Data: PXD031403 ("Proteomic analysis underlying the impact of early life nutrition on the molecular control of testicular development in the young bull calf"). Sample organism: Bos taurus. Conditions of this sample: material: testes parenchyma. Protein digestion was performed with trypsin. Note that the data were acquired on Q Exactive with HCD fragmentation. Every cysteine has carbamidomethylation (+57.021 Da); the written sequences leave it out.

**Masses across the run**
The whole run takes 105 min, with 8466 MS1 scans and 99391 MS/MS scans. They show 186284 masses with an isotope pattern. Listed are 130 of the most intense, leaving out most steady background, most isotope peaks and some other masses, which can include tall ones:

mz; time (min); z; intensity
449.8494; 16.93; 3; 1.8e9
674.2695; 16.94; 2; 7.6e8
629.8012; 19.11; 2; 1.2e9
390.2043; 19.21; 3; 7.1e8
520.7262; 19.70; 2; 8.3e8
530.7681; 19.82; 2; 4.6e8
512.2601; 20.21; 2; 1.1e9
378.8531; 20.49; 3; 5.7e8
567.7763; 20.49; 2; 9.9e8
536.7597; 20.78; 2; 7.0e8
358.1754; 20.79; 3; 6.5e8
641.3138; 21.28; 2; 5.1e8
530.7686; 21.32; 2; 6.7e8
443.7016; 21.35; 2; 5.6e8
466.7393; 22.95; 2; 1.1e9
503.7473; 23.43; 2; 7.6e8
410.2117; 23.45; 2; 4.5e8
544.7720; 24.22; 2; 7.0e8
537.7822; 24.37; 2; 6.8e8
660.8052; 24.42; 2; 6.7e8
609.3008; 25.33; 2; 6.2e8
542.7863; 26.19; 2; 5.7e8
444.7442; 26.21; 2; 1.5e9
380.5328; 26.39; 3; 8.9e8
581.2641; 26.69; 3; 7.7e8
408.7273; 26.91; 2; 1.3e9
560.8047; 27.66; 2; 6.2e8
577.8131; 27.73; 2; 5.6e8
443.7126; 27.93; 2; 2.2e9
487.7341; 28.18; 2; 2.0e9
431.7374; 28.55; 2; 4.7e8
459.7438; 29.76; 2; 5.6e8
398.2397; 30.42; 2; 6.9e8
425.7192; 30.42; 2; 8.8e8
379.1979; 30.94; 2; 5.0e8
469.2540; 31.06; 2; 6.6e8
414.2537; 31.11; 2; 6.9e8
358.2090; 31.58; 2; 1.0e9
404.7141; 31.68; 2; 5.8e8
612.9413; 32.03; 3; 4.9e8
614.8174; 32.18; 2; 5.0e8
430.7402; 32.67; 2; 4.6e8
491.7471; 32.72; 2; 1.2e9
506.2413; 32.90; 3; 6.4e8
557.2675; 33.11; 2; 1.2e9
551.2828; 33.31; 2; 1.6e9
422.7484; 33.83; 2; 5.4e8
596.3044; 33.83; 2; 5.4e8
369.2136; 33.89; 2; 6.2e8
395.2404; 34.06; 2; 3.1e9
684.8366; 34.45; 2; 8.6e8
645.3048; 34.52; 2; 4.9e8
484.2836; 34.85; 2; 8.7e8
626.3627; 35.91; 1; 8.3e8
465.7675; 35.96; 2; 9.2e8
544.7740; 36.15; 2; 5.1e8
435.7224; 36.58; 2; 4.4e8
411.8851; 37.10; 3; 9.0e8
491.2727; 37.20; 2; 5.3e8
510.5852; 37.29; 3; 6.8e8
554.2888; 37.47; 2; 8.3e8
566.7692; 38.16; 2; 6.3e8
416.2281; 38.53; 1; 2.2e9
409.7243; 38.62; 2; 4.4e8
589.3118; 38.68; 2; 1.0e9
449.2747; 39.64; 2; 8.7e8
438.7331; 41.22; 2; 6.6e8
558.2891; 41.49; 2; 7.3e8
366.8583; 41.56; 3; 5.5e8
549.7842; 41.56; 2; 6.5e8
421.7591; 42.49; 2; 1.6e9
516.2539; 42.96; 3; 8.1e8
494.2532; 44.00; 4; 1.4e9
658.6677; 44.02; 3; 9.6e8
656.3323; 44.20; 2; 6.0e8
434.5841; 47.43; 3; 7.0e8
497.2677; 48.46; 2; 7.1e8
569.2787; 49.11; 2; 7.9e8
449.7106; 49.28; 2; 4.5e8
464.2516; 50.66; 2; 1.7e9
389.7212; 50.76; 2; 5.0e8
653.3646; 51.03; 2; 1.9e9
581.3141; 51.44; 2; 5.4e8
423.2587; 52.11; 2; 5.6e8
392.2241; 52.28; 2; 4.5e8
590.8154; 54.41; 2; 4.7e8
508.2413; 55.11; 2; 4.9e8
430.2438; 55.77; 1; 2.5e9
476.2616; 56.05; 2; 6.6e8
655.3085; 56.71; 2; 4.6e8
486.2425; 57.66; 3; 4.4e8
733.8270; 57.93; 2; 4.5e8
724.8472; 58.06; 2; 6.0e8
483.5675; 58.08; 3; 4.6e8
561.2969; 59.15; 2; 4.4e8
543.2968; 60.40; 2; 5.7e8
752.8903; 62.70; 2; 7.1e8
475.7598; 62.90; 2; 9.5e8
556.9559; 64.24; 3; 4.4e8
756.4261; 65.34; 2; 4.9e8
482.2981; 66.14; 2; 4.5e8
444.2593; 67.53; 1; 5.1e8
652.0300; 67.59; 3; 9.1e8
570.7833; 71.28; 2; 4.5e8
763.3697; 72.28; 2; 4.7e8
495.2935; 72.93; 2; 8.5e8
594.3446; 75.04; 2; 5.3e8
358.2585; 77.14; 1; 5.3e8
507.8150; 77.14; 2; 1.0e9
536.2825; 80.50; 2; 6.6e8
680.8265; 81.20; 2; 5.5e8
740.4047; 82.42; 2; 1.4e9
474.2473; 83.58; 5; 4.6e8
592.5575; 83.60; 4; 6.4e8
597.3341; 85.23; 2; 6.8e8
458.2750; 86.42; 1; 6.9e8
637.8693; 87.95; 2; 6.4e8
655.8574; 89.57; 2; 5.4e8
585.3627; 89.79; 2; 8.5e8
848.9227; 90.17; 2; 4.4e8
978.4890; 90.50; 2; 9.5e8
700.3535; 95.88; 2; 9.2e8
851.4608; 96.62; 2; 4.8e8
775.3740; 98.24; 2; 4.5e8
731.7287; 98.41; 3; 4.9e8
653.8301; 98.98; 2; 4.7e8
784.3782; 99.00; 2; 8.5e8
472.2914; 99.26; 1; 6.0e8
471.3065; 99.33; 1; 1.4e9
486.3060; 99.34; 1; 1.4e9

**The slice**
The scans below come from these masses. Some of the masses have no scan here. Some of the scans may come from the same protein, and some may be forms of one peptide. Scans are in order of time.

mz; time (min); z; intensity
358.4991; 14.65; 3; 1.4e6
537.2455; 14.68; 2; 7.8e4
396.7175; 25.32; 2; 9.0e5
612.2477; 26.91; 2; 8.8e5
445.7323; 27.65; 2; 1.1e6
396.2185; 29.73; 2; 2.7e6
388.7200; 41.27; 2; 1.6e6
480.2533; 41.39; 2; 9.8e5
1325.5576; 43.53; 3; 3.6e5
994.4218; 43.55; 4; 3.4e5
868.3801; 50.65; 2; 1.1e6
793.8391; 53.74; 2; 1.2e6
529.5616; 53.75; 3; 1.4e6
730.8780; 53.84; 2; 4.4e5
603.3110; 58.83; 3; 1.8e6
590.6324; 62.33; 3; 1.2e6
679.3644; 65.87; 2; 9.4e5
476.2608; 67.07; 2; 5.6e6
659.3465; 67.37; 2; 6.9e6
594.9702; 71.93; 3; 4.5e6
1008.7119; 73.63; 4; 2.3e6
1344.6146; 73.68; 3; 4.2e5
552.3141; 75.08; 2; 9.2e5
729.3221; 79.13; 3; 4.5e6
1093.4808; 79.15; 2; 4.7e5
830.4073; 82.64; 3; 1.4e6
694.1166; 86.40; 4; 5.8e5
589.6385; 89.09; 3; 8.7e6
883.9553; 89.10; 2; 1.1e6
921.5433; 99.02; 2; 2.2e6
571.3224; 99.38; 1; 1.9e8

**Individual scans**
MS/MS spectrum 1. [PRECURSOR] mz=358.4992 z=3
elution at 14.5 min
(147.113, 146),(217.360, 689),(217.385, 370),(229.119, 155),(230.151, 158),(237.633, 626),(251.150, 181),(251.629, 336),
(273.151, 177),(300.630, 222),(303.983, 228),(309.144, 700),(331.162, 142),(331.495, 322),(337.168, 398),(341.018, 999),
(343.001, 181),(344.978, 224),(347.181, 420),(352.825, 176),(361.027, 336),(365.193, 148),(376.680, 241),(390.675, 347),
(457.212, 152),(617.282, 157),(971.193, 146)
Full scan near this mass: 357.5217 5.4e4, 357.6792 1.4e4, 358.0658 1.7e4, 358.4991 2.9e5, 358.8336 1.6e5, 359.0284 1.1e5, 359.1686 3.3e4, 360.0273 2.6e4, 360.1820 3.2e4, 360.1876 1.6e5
Assigned peaks: 147.113: y1 | 230.151: y2-CH4SO | 251.150: b2 | 251.629: b4^2 | 300.630: b5-NH3^2 | 309.144: b5^2 | 337.168: precursor-CH4SO^3 | 347.181: b3-H2O | 352.825: precursor-NH3^3 | 365.193: b3 | 390.675: b6^2 | 457.212: y3 | 617.282: b5
Possible peptides: {"HLNHDYM[Oxidation]K": 0.99}
Protein: Niban apoptosis regulator 1 (NIBAN1, F1N2F1)

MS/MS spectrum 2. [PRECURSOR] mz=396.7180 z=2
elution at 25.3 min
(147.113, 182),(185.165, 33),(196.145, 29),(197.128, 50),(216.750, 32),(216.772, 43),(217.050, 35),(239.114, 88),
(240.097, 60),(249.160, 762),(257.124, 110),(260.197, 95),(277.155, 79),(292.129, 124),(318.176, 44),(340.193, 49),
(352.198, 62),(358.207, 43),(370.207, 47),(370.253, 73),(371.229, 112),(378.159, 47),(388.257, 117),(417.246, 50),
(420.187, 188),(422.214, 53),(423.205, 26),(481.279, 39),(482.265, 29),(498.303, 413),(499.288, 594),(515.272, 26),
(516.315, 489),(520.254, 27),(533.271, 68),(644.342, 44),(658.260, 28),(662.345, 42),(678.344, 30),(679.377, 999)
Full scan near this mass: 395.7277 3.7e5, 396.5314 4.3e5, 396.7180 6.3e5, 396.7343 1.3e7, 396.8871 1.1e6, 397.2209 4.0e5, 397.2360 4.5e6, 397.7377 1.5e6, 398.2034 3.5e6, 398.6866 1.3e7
Assigned peaks: 147.113: y1 | 481.279: b5-H2O | 482.265: b5-NH3 | 499.288: b5
Possible peptides: {"LNIASM[Oxidation]K": 0.40}
Protein: Adaptin ear-binding coat-associated protein 2 (NECAP2, Q5E9Q4), if the peptide is right

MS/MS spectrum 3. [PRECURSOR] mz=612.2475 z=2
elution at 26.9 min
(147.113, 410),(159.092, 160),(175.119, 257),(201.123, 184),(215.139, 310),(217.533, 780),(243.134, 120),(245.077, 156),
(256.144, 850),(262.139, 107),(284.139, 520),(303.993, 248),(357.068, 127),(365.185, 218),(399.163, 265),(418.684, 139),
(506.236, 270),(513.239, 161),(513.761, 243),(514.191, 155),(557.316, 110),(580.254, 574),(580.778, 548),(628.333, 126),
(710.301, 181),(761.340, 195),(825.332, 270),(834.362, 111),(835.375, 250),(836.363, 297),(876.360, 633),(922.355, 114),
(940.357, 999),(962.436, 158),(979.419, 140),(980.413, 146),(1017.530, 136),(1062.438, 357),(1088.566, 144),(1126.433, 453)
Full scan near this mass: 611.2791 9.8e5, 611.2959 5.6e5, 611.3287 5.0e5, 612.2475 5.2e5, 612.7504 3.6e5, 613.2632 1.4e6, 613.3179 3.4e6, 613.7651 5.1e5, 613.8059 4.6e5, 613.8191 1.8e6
Assigned peaks: 147.113: y1 | 159.092: Imm-W | 201.123: y2-NH3 | 245.077: internal DE | 256.144: a2 | 284.139: b2 | 365.185: y3 | 399.163: b3 | 514.191: b4 | 710.301: y6 | 825.332: y7 | 876.360: y8-CH4SO | 922.355: y8-H2O | 940.357: y8 | 1062.438: y9-CH4SO | 1126.433: y9
Possible peptides: {"PWDDETDM[Oxidation]AK": 0.99}
Protein: Elongation factor 1-beta (EEF1B, Q5E983)

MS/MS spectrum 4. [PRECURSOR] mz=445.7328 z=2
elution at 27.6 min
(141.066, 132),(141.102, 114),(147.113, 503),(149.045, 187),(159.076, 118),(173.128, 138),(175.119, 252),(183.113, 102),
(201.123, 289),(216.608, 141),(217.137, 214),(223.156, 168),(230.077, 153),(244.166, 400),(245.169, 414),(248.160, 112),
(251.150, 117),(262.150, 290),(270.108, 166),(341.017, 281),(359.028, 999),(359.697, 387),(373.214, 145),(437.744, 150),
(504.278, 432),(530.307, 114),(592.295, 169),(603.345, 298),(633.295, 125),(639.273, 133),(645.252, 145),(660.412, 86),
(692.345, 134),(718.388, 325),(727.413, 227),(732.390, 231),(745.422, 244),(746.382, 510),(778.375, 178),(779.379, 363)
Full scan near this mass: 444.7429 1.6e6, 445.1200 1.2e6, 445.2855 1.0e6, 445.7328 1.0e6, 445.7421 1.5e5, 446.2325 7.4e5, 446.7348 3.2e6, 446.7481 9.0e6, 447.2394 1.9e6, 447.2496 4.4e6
Assigned peaks: 141.066: b2-H2O | 159.076: b2 | 175.119: y1 | 270.108: b3-H2O | 504.278: y4 | 603.345: y5 | 732.390: y6
Possible peptides: {"GTEVTLDR": 0.99}
Protein: Hyaluronan binding protein 4 (HABP4, A2VDN1)

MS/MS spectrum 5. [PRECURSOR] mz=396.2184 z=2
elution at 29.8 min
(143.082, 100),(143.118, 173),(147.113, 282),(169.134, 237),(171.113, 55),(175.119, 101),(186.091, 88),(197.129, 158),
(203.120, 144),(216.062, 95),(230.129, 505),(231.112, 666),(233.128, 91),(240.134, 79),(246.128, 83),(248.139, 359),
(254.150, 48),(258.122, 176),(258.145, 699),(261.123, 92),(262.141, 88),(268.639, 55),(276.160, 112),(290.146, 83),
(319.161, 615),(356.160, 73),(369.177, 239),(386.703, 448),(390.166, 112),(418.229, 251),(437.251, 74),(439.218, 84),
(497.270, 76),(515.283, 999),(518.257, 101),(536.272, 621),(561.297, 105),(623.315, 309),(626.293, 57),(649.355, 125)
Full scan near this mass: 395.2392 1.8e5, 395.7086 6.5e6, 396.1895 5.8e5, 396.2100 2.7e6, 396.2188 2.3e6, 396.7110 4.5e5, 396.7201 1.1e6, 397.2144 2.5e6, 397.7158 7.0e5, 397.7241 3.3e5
Assigned peaks: 143.082: b2 | 147.113: y1 | 258.145: y2-H2O | 268.639: y4^2 | 390.166: internal PYE | 439.218: y3 | 518.257: y4-H2O | 536.272: y4 | 649.355: y5
Possible peptides: {"AAIPYEK": 0.99}
Protein: CD302 antigen (CD302, A8WH74)

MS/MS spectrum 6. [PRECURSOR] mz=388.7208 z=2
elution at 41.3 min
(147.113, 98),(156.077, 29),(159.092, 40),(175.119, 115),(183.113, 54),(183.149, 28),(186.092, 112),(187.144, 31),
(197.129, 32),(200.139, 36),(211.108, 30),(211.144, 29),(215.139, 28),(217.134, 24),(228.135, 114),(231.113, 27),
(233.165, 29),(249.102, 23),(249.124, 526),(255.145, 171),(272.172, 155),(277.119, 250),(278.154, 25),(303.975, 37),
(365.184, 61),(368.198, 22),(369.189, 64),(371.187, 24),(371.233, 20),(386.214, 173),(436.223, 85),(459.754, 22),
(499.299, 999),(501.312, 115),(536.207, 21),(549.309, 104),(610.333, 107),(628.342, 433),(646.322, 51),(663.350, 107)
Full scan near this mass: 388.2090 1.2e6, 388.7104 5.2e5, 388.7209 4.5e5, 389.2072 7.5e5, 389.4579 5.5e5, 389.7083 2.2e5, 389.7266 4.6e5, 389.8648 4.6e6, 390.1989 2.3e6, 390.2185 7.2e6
Assigned peaks: 147.113: y1 | 200.139: a2 | 211.108: b2-NH3 | 228.135: b2 | 278.154: y2 | 365.184: y3 | 436.223: y4 | 549.309: y5 | 646.322: y6-NH3 | 663.350: y6
Possible peptides: {"LNIASMK": 0.99}
Protein: Adaptin ear-binding coat-associated protein 2 (NECAP2, Q5E9Q4)

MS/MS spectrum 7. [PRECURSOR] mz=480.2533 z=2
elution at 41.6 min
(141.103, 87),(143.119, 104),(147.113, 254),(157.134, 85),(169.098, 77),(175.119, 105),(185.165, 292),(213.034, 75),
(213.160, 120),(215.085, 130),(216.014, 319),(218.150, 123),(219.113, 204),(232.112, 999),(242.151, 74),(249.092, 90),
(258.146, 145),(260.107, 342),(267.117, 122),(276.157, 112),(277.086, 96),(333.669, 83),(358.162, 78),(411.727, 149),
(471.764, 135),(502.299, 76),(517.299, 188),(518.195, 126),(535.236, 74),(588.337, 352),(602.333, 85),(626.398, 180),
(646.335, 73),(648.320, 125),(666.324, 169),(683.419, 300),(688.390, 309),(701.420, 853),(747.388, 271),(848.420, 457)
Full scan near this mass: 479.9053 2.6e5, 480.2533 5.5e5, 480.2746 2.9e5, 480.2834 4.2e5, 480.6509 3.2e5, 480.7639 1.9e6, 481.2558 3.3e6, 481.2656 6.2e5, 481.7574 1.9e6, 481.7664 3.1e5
Assigned peaks: 175.119: y1 | 249.092: a2 | 277.086: b2 | 626.398: y5 | 683.419: y6
Possible peptides: {"M[Oxidation]EGPLQIR": 0.90}
Protein: ATP binding cassette subfamily D member 1 (ABCD1, Q2KJ57)

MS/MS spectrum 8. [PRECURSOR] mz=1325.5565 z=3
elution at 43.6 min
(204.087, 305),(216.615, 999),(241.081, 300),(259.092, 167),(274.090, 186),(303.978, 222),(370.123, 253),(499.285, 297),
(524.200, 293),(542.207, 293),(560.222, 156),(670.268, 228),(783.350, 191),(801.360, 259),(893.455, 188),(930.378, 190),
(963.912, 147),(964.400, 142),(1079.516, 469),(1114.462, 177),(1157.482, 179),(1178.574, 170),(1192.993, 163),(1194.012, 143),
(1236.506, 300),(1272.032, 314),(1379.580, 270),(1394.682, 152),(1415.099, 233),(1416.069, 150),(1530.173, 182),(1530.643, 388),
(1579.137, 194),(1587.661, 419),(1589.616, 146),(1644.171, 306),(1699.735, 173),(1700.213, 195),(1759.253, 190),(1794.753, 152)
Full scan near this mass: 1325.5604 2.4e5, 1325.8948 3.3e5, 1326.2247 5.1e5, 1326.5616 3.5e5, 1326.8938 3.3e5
Assigned peaks: 241.081: b2-H2O | 259.092: b2 | 370.123: b3-H2O | 499.285: y5 | 542.207: b5-H2O | 560.222: b5 | 670.268: b6-H2O | 783.350: b7-H2O | 801.360: b7 | 893.455: y9 | 963.912: y18^2 | 1079.516: y11 | 1157.482: y22^2 | 1178.574: y12 | 1192.993: y23^2 | 1236.506: y24^2 | 1272.032: y25^2 | 1379.580: y27^2 | 1394.682: y14 | 1415.099: y28^2 | 1579.137: y31-NH3^2 | 1587.661: y31^2 | 1644.171: y32^2 | 1699.735: y33-NH3^2 | 1794.753: y17-H2O
Possible peptides: {"EEEATQIDTEASQASASGQDNCEESEVGEGEAHGPTPK": 0.90}
Protein: Niban apoptosis regulator 1 (NIBAN1, F1N2F1)

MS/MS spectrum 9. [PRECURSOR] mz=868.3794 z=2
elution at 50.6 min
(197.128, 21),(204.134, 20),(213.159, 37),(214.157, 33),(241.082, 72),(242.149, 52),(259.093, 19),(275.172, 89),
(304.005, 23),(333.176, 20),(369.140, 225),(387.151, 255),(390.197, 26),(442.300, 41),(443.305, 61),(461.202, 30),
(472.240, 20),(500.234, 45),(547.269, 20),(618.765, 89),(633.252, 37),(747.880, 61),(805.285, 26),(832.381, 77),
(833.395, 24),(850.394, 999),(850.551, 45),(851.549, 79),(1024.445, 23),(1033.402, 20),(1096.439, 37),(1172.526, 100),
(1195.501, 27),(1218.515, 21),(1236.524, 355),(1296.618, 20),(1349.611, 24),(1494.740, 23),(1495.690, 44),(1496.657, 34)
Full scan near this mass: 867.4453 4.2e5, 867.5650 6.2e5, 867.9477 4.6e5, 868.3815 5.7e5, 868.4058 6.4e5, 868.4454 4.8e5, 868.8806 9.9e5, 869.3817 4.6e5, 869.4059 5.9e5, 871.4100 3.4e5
Assigned peaks: 204.134: y2 | 241.082: b2-H2O | 259.093: b2 | 333.176: y3 | 369.140: b3-H2O | 387.151: b3 | 472.240: a4 | 500.234: b4 | 547.269: y5 | 618.765: y11^2 | 1024.445: y9 | 1172.526: y11-CH4SO | 1218.515: y11-H2O | 1236.524: y11 | 1349.611: y12
Possible peptides: {"EEQIPDGM[Oxidation]CIDVEGK": 0.99}
Protein: Regucalcin (RGN, Q9TTJ5)

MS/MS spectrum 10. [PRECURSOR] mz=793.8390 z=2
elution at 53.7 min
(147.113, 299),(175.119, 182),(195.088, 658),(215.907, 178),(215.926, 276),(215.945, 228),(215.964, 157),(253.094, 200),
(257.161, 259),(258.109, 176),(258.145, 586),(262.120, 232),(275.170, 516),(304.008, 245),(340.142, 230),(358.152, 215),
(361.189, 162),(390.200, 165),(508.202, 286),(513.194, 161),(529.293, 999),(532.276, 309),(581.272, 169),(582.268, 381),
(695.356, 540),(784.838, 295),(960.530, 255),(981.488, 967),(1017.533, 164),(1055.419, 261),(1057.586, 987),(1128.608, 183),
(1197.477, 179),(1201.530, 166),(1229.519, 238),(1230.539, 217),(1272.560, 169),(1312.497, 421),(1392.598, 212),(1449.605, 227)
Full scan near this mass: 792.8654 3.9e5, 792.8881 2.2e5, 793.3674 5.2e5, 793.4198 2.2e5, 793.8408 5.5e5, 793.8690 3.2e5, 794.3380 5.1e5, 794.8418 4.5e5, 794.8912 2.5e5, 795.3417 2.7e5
Assigned peaks: 147.113: y1 | 195.088: b2 | 257.161: y2-H2O | 258.109: internal DAA | 258.145: y2-NH3 | 275.170: y2 | 340.142: b3-H2O | 358.152: b3 | 390.200: y3 | 532.276: y5 | 784.838: precursor-H2O^2 | 1055.419: b8 | 1197.477: b10 | 1229.519: y10 | 1312.497: b11 | 1392.598: y11 | 1449.605: y12
Possible peptides: {"HGYFCFQDAADQK": 0.99}
Protein: Niban apoptosis regulator 1 (NIBAN1, F1N2F1)

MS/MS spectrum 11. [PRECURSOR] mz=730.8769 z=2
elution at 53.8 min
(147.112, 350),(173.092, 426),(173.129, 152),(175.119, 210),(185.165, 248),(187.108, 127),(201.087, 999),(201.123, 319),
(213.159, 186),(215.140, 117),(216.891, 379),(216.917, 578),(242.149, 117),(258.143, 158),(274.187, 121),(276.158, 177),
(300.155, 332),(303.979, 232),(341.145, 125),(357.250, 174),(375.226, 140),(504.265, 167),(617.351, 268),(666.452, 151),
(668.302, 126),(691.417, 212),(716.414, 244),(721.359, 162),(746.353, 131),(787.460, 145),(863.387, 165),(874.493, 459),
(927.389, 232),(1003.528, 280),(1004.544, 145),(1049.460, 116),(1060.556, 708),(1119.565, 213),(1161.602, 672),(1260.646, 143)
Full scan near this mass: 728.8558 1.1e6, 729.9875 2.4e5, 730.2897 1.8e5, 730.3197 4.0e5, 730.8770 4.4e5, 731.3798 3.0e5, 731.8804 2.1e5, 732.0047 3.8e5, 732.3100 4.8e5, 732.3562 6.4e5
Assigned peaks: 147.112: y1 | 173.092: a2 | 173.129: internal VT-CO | 185.165: internal VL-CO | 201.087: b2 | 201.123: internal VT | 213.159: internal VL | 258.143: y2-H2O | 276.158: y2 | 300.155: b3 | 375.226: y3 | 504.265: y4 | 617.351: y5 | 716.414: y6 | 787.460: y7 | 874.493: y8 | 1003.528: y9 | 1060.556: y10 | 1161.602: y11 | 1260.646: y12
Possible peptides: {"AEVTGESAVLEVEK": 0.99}
Protein: Niban apoptosis regulator 1 (NIBAN1, F1N2F1)

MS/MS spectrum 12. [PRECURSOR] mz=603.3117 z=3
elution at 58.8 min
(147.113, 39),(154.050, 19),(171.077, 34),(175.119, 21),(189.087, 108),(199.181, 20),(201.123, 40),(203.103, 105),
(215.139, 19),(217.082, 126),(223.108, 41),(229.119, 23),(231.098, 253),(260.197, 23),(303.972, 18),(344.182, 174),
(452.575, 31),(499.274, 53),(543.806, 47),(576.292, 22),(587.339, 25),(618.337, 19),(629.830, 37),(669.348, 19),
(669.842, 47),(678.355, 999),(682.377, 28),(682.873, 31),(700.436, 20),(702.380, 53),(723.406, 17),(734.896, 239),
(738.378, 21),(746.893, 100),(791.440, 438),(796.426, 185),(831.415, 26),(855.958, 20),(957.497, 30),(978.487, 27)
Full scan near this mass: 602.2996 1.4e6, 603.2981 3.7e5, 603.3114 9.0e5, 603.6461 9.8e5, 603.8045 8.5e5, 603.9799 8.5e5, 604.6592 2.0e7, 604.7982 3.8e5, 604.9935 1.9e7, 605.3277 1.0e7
Assigned peaks: 147.113: y1 | 189.087: a2 | 217.082: b2 | 260.197: y2 | 618.337: y10^2 | 682.377: y11^2 | 682.873: y11^2 iso1 | 723.406: y6 | 738.378: y12-NH3^2 | 746.893: y12^2 | 796.426: y13^2 | 831.415: b14^2
Possible peptides: {"SEVEQQRDLTSQFLK": 0.99}
Protein: Niban apoptosis regulator 1 (NIBAN1, F1N2F1)

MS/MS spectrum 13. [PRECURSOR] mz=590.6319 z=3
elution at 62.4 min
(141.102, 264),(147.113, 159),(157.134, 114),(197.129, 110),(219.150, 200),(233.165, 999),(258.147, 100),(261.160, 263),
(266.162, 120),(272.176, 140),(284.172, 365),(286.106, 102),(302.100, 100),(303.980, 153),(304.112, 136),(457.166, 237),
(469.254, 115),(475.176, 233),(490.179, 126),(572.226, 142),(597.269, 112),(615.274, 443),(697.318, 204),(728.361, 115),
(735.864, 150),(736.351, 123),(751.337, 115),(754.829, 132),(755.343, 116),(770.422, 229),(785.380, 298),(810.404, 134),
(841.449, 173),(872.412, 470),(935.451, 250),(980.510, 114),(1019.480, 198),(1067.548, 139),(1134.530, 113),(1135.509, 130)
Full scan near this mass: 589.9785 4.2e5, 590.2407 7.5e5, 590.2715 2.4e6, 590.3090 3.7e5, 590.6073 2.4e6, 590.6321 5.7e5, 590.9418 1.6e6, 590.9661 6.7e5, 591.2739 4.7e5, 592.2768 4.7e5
Assigned peaks: 147.113: y1 | 266.162: y2-H2O | 272.176: a2 | 284.172: y2 | 469.254: y4 | 735.864: y14^2 | 770.422: y7 | 841.449: y8
Possible peptides: {"IWTEDGNLASTLGQHK": 0.90}
Protein: a variant or close relative of F-box-like/WD repeat-containing protein TBL1XR1 (TBL1XR1, A0A3Q1LYN1)
Apparently also in the isolation window: IFTSDADFSGITDDHK [z=3] - 261.160: b2 | 615.274: y5 | 728.361: y6 | 785.380: y7 | 872.412: y8 | 1019.480: y9

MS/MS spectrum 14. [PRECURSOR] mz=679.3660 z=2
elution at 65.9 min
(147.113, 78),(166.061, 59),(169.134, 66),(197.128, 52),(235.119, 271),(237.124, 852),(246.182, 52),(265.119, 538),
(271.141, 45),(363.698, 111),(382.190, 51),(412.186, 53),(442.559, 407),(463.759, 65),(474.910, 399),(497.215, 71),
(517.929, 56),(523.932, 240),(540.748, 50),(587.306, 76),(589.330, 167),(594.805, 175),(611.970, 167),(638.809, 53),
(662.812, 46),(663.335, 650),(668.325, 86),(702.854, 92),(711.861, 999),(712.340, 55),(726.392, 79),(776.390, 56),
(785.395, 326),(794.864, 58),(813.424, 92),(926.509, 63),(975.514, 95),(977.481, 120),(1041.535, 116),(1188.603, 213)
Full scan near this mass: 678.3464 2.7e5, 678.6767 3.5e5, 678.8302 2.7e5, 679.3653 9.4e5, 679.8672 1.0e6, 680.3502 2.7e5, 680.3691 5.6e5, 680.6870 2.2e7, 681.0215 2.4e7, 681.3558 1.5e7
Assigned peaks: 147.113: y1 | 587.306: y11^2 | 785.395: y7-H2O | 977.481: y9
Possible peptides: {"ALPVSSLVEEGEK": 0.90}
Protein: Dmx like 1 (DMXL1, G3N2J7)

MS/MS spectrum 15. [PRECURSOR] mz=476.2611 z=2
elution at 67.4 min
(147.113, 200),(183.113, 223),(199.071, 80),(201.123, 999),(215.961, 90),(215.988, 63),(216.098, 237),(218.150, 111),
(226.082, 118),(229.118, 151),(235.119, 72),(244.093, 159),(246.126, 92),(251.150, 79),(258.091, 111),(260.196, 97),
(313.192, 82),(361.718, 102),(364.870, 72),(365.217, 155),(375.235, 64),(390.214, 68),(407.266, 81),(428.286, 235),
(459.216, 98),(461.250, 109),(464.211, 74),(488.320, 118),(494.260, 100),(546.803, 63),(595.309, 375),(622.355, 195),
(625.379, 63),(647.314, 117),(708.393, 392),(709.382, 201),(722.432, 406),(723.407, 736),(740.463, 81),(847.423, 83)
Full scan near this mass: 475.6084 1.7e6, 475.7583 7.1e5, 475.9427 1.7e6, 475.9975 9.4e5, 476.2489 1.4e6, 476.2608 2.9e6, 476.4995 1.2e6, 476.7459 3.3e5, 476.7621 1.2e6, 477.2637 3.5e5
Compared with scan 12, the neutral mass is about 856.41 Da lighter. Shared peaks include that scan's y1, y2 and y6.
Assigned peaks: 147.113: y1 | 201.123: a2 | 229.118: b2 | 260.196: y2 | 407.266: y3 | 464.211: internal TSQF | 622.355: y5 | 723.407: y6
Possible peptides: {"DLTSQFLK": 0.98}
Protein: Niban apoptosis regulator 1 (NIBAN1, F1N2F1)
Apparently also in the isolation window: EVLHADSGPCLPHLLSR [z=4] - 375.235: y3 | 488.320: y4 | 625.379: y5 | 722.432: y6

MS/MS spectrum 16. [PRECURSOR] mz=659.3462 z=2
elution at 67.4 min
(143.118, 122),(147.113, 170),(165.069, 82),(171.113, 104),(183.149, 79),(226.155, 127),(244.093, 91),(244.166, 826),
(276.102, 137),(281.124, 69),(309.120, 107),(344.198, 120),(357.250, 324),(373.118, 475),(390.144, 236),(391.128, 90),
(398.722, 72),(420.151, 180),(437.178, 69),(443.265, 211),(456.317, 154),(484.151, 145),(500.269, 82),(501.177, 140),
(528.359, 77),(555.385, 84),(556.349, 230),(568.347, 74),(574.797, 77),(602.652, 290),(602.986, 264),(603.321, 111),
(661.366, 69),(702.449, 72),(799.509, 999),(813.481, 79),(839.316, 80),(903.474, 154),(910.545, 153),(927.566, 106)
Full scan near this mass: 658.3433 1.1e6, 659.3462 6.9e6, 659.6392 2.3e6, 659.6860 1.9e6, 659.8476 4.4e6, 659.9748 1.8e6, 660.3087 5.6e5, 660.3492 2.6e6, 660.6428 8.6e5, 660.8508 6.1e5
Assigned peaks: 147.113: y1 | 226.155: y2-H2O | 244.093: b2 | 244.166: y2 | 276.102: internal M[Oxidation]Q | 344.198: internal PFV | 357.250: y3 | 373.118: b3-H2O | 390.144: internal NM[Oxidation]Q | 391.128: b3 | 443.265: internal PFVV | 456.317: y4 | 501.177: b4-H2O | 555.385: y5 | 556.349: internal PFVVL | 702.449: y6 | 799.509: y7 | 910.545: y8-NH3 | 927.566: y8
Possible peptides: {"ENM[Oxidation]QPFVVLPK": 0.99}
Protein: Niban apoptosis regulator 1 (NIBAN1, F1N2F1)

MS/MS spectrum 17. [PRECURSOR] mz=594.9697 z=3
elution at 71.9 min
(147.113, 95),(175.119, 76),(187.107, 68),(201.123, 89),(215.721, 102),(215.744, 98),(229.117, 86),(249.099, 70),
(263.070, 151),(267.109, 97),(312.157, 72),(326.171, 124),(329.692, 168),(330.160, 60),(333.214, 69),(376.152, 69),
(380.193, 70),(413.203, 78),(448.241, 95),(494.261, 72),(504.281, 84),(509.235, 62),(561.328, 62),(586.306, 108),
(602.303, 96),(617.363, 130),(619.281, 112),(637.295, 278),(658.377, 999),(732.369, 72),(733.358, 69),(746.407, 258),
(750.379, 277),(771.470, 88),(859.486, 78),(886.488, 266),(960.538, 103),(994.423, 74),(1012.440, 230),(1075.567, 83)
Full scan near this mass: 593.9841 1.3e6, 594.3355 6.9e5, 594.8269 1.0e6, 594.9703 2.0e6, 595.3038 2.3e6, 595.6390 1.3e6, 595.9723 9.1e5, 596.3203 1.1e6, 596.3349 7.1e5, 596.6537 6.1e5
Assigned peaks: 147.113: y1 | 187.107: internal SV | 249.099: b2-H2O | 263.070: internal M[Oxidation]D | 267.109: b2 | 326.171: internal DLP | 329.692: y6^2 | 333.214: y3 | 376.152: internal LM[Oxidation]D | 380.193: b3 | 413.203: internal PLDS | 448.241: y4 | 509.235: b4 | 561.328: y5 | 619.281: b5-H2O | 637.295: b5 | 658.377: y6 | 732.369: b6-H2O | 733.358: b6-NH3 | 750.379: b6 | 886.488: y8 | 994.423: b8-H2O | 1012.440: b8
Possible peptides: {"EHLEQLM[Oxidation]DLPLDSVK": 0.99}
Protein: Niban apoptosis regulator 1 (NIBAN1, F1N2F1)
Apparently also in the isolation window: IDTIEIITDR [z=2] - 175.119: y1 | 229.117: b2 | 504.281: y4 | 617.363: y5 | 746.407: y6 | 859.486: y7 | 960.538: y8 | 1075.567: y9

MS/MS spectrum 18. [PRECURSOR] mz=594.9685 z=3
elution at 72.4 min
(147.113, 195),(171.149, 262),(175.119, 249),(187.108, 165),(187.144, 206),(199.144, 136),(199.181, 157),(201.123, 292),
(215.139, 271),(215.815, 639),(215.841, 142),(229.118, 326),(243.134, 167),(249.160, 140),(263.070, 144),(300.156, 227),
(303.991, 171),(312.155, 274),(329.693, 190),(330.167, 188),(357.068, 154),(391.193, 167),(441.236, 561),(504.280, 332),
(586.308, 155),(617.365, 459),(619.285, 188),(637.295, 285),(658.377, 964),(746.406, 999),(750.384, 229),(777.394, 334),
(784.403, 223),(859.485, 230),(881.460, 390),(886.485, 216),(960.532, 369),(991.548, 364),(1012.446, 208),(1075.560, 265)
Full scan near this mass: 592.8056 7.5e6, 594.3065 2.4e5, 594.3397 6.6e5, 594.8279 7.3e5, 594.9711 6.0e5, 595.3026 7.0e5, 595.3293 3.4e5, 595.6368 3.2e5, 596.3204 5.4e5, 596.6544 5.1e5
Same precursor as scan 17. The peaks in common include that scan's b5, b6, b8, y1, y6, y6^2 and y8.
Assigned peaks: 147.113: y1 | 329.693: y6^2 | 619.285: b5-H2O | 637.295: b5 | 658.377: y6 | 750.384: b6 | 886.485: y8 | 1012.446: b8
Possible peptides: {"EHLEQLM[Oxidation]DLPLDSVK": 0.90}
Protein: Niban apoptosis regulator 1 (NIBAN1, F1N2F1)

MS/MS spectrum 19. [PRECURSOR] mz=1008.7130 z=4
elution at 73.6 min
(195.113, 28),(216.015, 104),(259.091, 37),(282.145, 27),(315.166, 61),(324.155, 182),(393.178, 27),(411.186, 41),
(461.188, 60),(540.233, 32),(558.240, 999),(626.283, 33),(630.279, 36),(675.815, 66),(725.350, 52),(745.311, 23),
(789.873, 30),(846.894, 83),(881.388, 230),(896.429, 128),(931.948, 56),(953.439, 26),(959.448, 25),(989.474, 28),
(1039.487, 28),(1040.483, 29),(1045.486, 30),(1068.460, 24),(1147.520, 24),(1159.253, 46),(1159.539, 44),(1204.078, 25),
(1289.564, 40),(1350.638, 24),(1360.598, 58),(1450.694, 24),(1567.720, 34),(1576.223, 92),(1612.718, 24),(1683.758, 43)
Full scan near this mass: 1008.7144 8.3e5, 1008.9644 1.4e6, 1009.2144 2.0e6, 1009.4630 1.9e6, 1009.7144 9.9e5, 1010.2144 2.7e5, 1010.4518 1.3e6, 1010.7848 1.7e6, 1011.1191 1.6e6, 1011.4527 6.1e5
Assigned peaks: 195.113: internal PP | 259.091: y2-H2O | 282.145: internal PPS | 315.166: b3 | 324.155: internal PPE | 411.186: internal EPPS | 461.188: y4 | 540.233: y5-H2O | 558.240: y5 | 626.283: b10^2 | 675.815: b11^2 | 725.350: b12^2 | 789.873: b13^2 | 846.894: b14^2 | 881.388: y8 | 896.429: b15^2 | 931.948: b16^2 | 1039.487: b18^2 | 1147.520: b20^2 | 1204.078: b21^2 | 1350.638: b11 | 1567.720: b27-NH3^2 | 1576.223: b27^2
Possible peptides: {"KADPVHECQWVVENVANTDTLDTQREDPPEPPSEE": 0.90}
Protein: Niban apoptosis regulator 1 (NIBAN1, F1N2F1)

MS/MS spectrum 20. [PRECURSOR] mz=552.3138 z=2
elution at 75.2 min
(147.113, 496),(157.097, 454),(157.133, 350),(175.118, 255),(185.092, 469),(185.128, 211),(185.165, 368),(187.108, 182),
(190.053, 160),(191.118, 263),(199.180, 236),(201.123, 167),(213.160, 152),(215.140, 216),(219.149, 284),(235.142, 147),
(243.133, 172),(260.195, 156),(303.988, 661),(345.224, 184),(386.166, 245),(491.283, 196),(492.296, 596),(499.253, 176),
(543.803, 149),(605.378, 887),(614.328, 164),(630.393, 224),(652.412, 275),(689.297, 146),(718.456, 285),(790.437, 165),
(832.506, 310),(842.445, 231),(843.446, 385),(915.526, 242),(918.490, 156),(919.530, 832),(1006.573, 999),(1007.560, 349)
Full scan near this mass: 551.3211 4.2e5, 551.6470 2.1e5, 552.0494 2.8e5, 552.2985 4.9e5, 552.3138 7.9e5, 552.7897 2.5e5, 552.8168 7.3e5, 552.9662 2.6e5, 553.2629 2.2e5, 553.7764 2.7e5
Assigned peaks: 157.097: a2 | 175.118: y1 | 185.092: b2 | 345.224: y3 | 386.166: b4 | 492.296: y4 | 499.253: b5 | 543.803: precursor-NH3^2 | 605.378: y5 | 718.456: y6 | 832.506: y7 | 919.530: y8 | 1006.573: y9
Possible peptides: {"PSSNILFLGR": 0.99}
Protein: Leukocyte elastase inhibitor (SERPINB1, Q1JPB0)

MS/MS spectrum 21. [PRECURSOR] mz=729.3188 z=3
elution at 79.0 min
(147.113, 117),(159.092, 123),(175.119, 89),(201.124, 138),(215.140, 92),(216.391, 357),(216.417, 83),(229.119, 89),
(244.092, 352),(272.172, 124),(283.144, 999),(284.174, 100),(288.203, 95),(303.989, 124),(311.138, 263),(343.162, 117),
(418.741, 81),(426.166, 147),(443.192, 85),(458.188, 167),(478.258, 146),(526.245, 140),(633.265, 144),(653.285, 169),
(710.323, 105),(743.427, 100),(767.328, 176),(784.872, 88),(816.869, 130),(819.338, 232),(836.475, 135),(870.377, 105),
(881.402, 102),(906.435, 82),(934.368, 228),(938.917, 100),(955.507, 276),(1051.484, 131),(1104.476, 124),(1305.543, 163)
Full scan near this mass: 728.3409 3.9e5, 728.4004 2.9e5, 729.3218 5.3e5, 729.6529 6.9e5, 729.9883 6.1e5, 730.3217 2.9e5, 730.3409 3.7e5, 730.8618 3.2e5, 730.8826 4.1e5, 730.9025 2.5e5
Assigned peaks: 147.113: y1 | 159.092: Imm-W | 201.124: internal IS | 229.119: internal DI | 244.092: internal DQ | 283.144: a2 | 284.174: y2 | 311.138: b2 | 343.162: internal DQV | 426.166: b3 | 458.188: internal DQVD | 633.265: y5 | 653.285: b5 | 767.328: y13^2 | 784.872: y14-CH4SO^2 | 816.869: y14^2 | 819.338: y6 | 870.377: y7-CH4SO | 881.402: b7 | 934.368: y7 | 1104.476: y9 | 1305.543: y11
Possible peptides: {"YFDQVDISNGLDWSM[Oxidation]DHK": 0.99}
Protein: Regucalcin (RGN, Q9TTJ5)

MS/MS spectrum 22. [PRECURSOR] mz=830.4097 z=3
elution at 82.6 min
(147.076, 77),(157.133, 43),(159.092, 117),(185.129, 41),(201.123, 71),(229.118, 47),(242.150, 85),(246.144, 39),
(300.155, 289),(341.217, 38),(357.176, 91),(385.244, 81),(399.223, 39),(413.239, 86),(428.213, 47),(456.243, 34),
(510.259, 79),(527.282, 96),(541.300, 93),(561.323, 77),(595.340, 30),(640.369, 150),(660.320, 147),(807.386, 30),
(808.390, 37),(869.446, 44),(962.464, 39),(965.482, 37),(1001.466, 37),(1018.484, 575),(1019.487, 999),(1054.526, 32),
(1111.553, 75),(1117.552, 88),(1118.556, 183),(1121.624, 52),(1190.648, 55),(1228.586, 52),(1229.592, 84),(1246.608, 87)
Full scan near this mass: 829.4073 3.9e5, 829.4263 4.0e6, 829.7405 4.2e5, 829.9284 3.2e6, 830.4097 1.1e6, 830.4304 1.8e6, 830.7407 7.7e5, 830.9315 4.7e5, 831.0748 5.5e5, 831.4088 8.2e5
Assigned peaks: 201.123: a2 | 229.118: b2 | 357.176: b4 | 510.259: y9^2 | 962.464: y8 | 1001.466: y9-H2O | 1019.487: y9 | 1118.556: y10
Possible peptides: {"VEGAFPVTMLPGDGVGPELM[Oxidation]HAVK, carrying a sodium ion in place of a proton (+21.982 Da) at an undetermined site": 0.35}
Protein: Isocitrate dehydrogenase [NAD] subunit beta, mitochondrial (IDH3B, O77784), if the peptide is right

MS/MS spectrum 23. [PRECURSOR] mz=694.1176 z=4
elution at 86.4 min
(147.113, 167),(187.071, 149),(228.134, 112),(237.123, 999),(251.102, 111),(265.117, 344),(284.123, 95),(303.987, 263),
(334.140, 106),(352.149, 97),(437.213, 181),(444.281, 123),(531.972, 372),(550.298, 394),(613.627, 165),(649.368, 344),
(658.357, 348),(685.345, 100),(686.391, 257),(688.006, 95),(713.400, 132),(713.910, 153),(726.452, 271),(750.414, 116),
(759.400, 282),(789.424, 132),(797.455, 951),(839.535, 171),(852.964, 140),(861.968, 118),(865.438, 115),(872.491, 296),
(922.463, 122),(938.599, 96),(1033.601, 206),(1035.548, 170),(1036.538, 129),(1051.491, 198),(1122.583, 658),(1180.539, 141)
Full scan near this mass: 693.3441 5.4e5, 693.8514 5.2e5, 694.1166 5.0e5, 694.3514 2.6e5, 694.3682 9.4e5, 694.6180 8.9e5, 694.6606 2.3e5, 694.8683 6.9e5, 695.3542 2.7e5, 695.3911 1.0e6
Assigned peaks: 147.113: y1 | 187.071: internal GE | 228.134: internal QV | 284.123: internal PAD | 437.213: b4 | 444.281: y4 | 531.972: y15^3 | 550.298: b5 | 649.368: b6 | 713.400: y13^2 | 726.452: y7 | 750.414: b7 | 797.455: y15^2 | 839.535: y8 | 852.964: y16-H2O^2 | 861.968: y16^2 | 865.438: b8 | 922.463: b9 | 938.599: y9 | 1051.491: b10 | 1180.539: b11
Possible peptides: {"AHVEIVTDGEEPADMIQVLGPKPSLK": 0.99}
Protein: Macrophage-capping protein (CAPG, Q865V6)
Apparently also in the isolation window: TYSYLTPDLWK [z=2] - 265.117: b2 | 352.149: b3 | 658.357: y5 | 759.400: y6 | 872.491: y7 | 1035.548: y8 | 1122.583: y9

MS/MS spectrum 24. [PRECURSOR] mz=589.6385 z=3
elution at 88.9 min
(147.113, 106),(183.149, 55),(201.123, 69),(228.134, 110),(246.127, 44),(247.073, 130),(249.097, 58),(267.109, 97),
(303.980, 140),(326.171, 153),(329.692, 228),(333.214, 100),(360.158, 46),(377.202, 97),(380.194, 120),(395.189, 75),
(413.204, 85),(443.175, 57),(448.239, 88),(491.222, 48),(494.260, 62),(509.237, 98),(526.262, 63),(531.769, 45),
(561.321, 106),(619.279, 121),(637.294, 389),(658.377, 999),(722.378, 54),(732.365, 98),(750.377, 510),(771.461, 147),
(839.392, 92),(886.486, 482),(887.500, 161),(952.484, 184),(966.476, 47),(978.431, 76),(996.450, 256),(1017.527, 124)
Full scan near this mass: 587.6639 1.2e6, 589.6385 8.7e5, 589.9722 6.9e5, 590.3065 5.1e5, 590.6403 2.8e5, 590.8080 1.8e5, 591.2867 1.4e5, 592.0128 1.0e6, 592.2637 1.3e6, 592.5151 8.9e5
Relative to scan 18, this peptide measures about 15.99 Da lighter. Recurring here: scan 18's b5, b6, y1, y6, y6^2 and y8. Shifted by that mass: scan 18's b8 to 996.450.
Assigned peaks: 147.113: y1 | 247.073: internal MD | 249.097: b2-H2O | 267.109: b2 | 326.171: internal DLP | 329.692: y6^2 | 333.214: y3 | 360.158: internal LMD | 380.194: b3 | 413.204: internal PLDS | 448.239: y4 | 491.222: b4-H2O | 509.237: b4 | 561.321: y5 | 619.279: b5-H2O | 637.294: b5 | 658.377: y6 | 722.378: a6 | 732.365: b6-H2O | 750.377: b6 | 771.461: y7 | 886.486: y8 | 978.431: b8-H2O | 996.450: b8 | 1017.527: y9
Possible peptides: {"EHLEQLMDLPLDSVK": 0.99}
Protein: Niban apoptosis regulator 1 (NIBAN1, F1N2F1)

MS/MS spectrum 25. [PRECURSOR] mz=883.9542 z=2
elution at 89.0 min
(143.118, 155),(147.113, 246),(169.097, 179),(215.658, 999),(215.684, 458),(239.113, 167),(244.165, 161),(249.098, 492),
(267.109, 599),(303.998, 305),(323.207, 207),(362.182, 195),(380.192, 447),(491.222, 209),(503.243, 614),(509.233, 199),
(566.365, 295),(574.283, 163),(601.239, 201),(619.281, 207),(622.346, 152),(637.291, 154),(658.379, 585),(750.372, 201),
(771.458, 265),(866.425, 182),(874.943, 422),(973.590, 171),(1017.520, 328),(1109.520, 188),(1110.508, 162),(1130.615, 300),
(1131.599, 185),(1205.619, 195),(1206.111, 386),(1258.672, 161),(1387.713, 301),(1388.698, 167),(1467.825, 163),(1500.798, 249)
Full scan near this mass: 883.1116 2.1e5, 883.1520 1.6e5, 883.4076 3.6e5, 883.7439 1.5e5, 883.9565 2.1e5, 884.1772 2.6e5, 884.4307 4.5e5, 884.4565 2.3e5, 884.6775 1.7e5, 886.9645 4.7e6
Same neutral mass as scan 24, in a different charge state and at about the same time. Shared peaks include scan 24's b3, b4, b5, b6, y1, y6, y7 and y9.
Assigned peaks: 147.113: y1 | 239.113: a2 | 249.098: b2-H2O | 267.109: b2 | 362.182: b3-H2O | 380.192: b3 | 491.222: b4-H2O | 509.233: b4 | 619.281: b5-H2O | 637.291: b5 | 658.379: y6 | 750.372: b6 | 771.458: y7 | 874.943: precursor-H2O^2 | 1017.520: y9 | 1109.520: b9 | 1130.615: y10 | 1258.672: y11 | 1387.713: y12 | 1500.798: y13
Possible peptides: {"EHLEQLMDLPLDSVK": 0.99}
Protein: Niban apoptosis regulator 1 (NIBAN1, F1N2F1)

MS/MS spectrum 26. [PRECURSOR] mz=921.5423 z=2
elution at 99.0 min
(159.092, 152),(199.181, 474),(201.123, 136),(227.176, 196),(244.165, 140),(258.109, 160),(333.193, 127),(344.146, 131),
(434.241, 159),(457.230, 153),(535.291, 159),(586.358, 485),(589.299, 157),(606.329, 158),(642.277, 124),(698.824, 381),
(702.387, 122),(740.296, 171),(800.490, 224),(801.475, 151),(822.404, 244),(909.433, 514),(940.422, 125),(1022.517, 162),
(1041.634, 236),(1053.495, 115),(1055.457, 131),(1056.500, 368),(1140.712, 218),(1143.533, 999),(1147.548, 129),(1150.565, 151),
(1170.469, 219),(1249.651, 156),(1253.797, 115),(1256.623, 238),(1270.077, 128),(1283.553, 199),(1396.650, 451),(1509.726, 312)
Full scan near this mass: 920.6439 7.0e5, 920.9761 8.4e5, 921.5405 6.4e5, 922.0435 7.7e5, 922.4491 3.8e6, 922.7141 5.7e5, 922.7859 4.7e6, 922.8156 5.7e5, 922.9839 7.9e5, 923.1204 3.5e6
Assigned peaks: 586.358: y5 | 589.299: b5 | 702.387: b6 | 800.490: y7 | 1041.634: y9 | 1140.712: y10 | 1253.797: y11
Possible peptides: {"IFQEALVQITLPTLQK": 0.90}
Protein: Niban apoptosis regulator 1 (NIBAN1, F1N2F1)

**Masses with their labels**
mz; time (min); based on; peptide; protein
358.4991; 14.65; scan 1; HLNHDYM[Oxidation]K; NIBAN1
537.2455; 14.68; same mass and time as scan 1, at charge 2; HLNHDYM[Oxidation]K; NIBAN1
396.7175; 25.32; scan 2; LNIASM[Oxidation]K (only a guess); NECAP2, if the peptide is right
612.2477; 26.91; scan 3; PWDDETDM[Oxidation]AK; EEF1B
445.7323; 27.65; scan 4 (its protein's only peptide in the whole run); GTEVTLDR; HABP4 (rests on one peptide)
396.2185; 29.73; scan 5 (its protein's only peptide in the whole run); AAIPYEK; CD302 (rests on one peptide)
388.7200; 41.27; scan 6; LNIASMK; NECAP2
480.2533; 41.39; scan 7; M[Oxidation]EGPLQIR; ABCD1
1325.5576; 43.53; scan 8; EEEATQIDTEASQASASGQDNCEESEVGEGEAHGPTPK; NIBAN1
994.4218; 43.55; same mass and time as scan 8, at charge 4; EEEATQIDTEASQASASGQDNCEESEVGEGEAHGPTPK; NIBAN1
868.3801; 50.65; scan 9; EEQIPDGM[Oxidation]CIDVEGK; RGN
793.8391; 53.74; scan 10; HGYFCFQDAADQK; NIBAN1
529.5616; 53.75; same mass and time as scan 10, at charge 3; HGYFCFQDAADQK; NIBAN1
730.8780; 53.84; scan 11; AEVTGESAVLEVEK; NIBAN1
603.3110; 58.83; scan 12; SEVEQQRDLTSQFLK; NIBAN1
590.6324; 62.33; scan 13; IWTEDGNLASTLGQHK; a variant or close relative of TBL1XR1
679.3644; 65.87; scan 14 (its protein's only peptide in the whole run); ALPVSSLVEEGEK; DMXL1 (rests on one peptide)
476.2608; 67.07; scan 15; DLTSQFLK; NIBAN1
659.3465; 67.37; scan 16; ENM[Oxidation]QPFVVLPK; NIBAN1
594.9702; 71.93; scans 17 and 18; EHLEQLM[Oxidation]DLPLDSVK; NIBAN1
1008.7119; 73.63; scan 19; KADPVHECQWVVENVANTDTLDTQREDPPEPPSEE; NIBAN1
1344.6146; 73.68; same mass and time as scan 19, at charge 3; KADPVHECQWVVENVANTDTLDTQREDPPEPPSEE; NIBAN1
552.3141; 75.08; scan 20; PSSNILFLGR; SERPINB1
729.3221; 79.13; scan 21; YFDQVDISNGLDWSM[Oxidation]DHK; RGN
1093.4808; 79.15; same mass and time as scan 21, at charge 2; YFDQVDISNGLDWSM[Oxidation]DHK; RGN
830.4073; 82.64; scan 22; VEGAFPVTMLPGDGVGPELM[Oxidation]HAVK with a sodium ion in place of a proton (+21.982 Da) (unlocalised) (only a guess); IDH3B, if the peptide is right
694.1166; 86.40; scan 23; AHVEIVTDGEEPADMIQVLGPKPSLK; CAPG
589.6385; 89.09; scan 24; EHLEQLMDLPLDSVK; NIBAN1
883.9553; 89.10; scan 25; EHLEQLMDLPLDSVK; NIBAN1
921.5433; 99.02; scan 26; IFQEALVQITLPTLQK; NIBAN1
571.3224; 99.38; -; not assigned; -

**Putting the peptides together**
- Scans 1, 8, 10, 11, 12, 15, 16, 17, 18, 19, 24, 25 and 26: 10 peptides of Niban apoptosis regulator 1 (NIBAN1, F1N2F1). These scans cover residues 151-165, 255-265, 278-290, 302-309, 496-510, 600-615, 825-838, 853-890 and 1004-1038 of its 1038 residues.
- Scans 9 and 21: 2 peptides of Regucalcin (RGN, Q9TTJ5). These scans cover residues 146-163 and 199-213 of its 299 residues.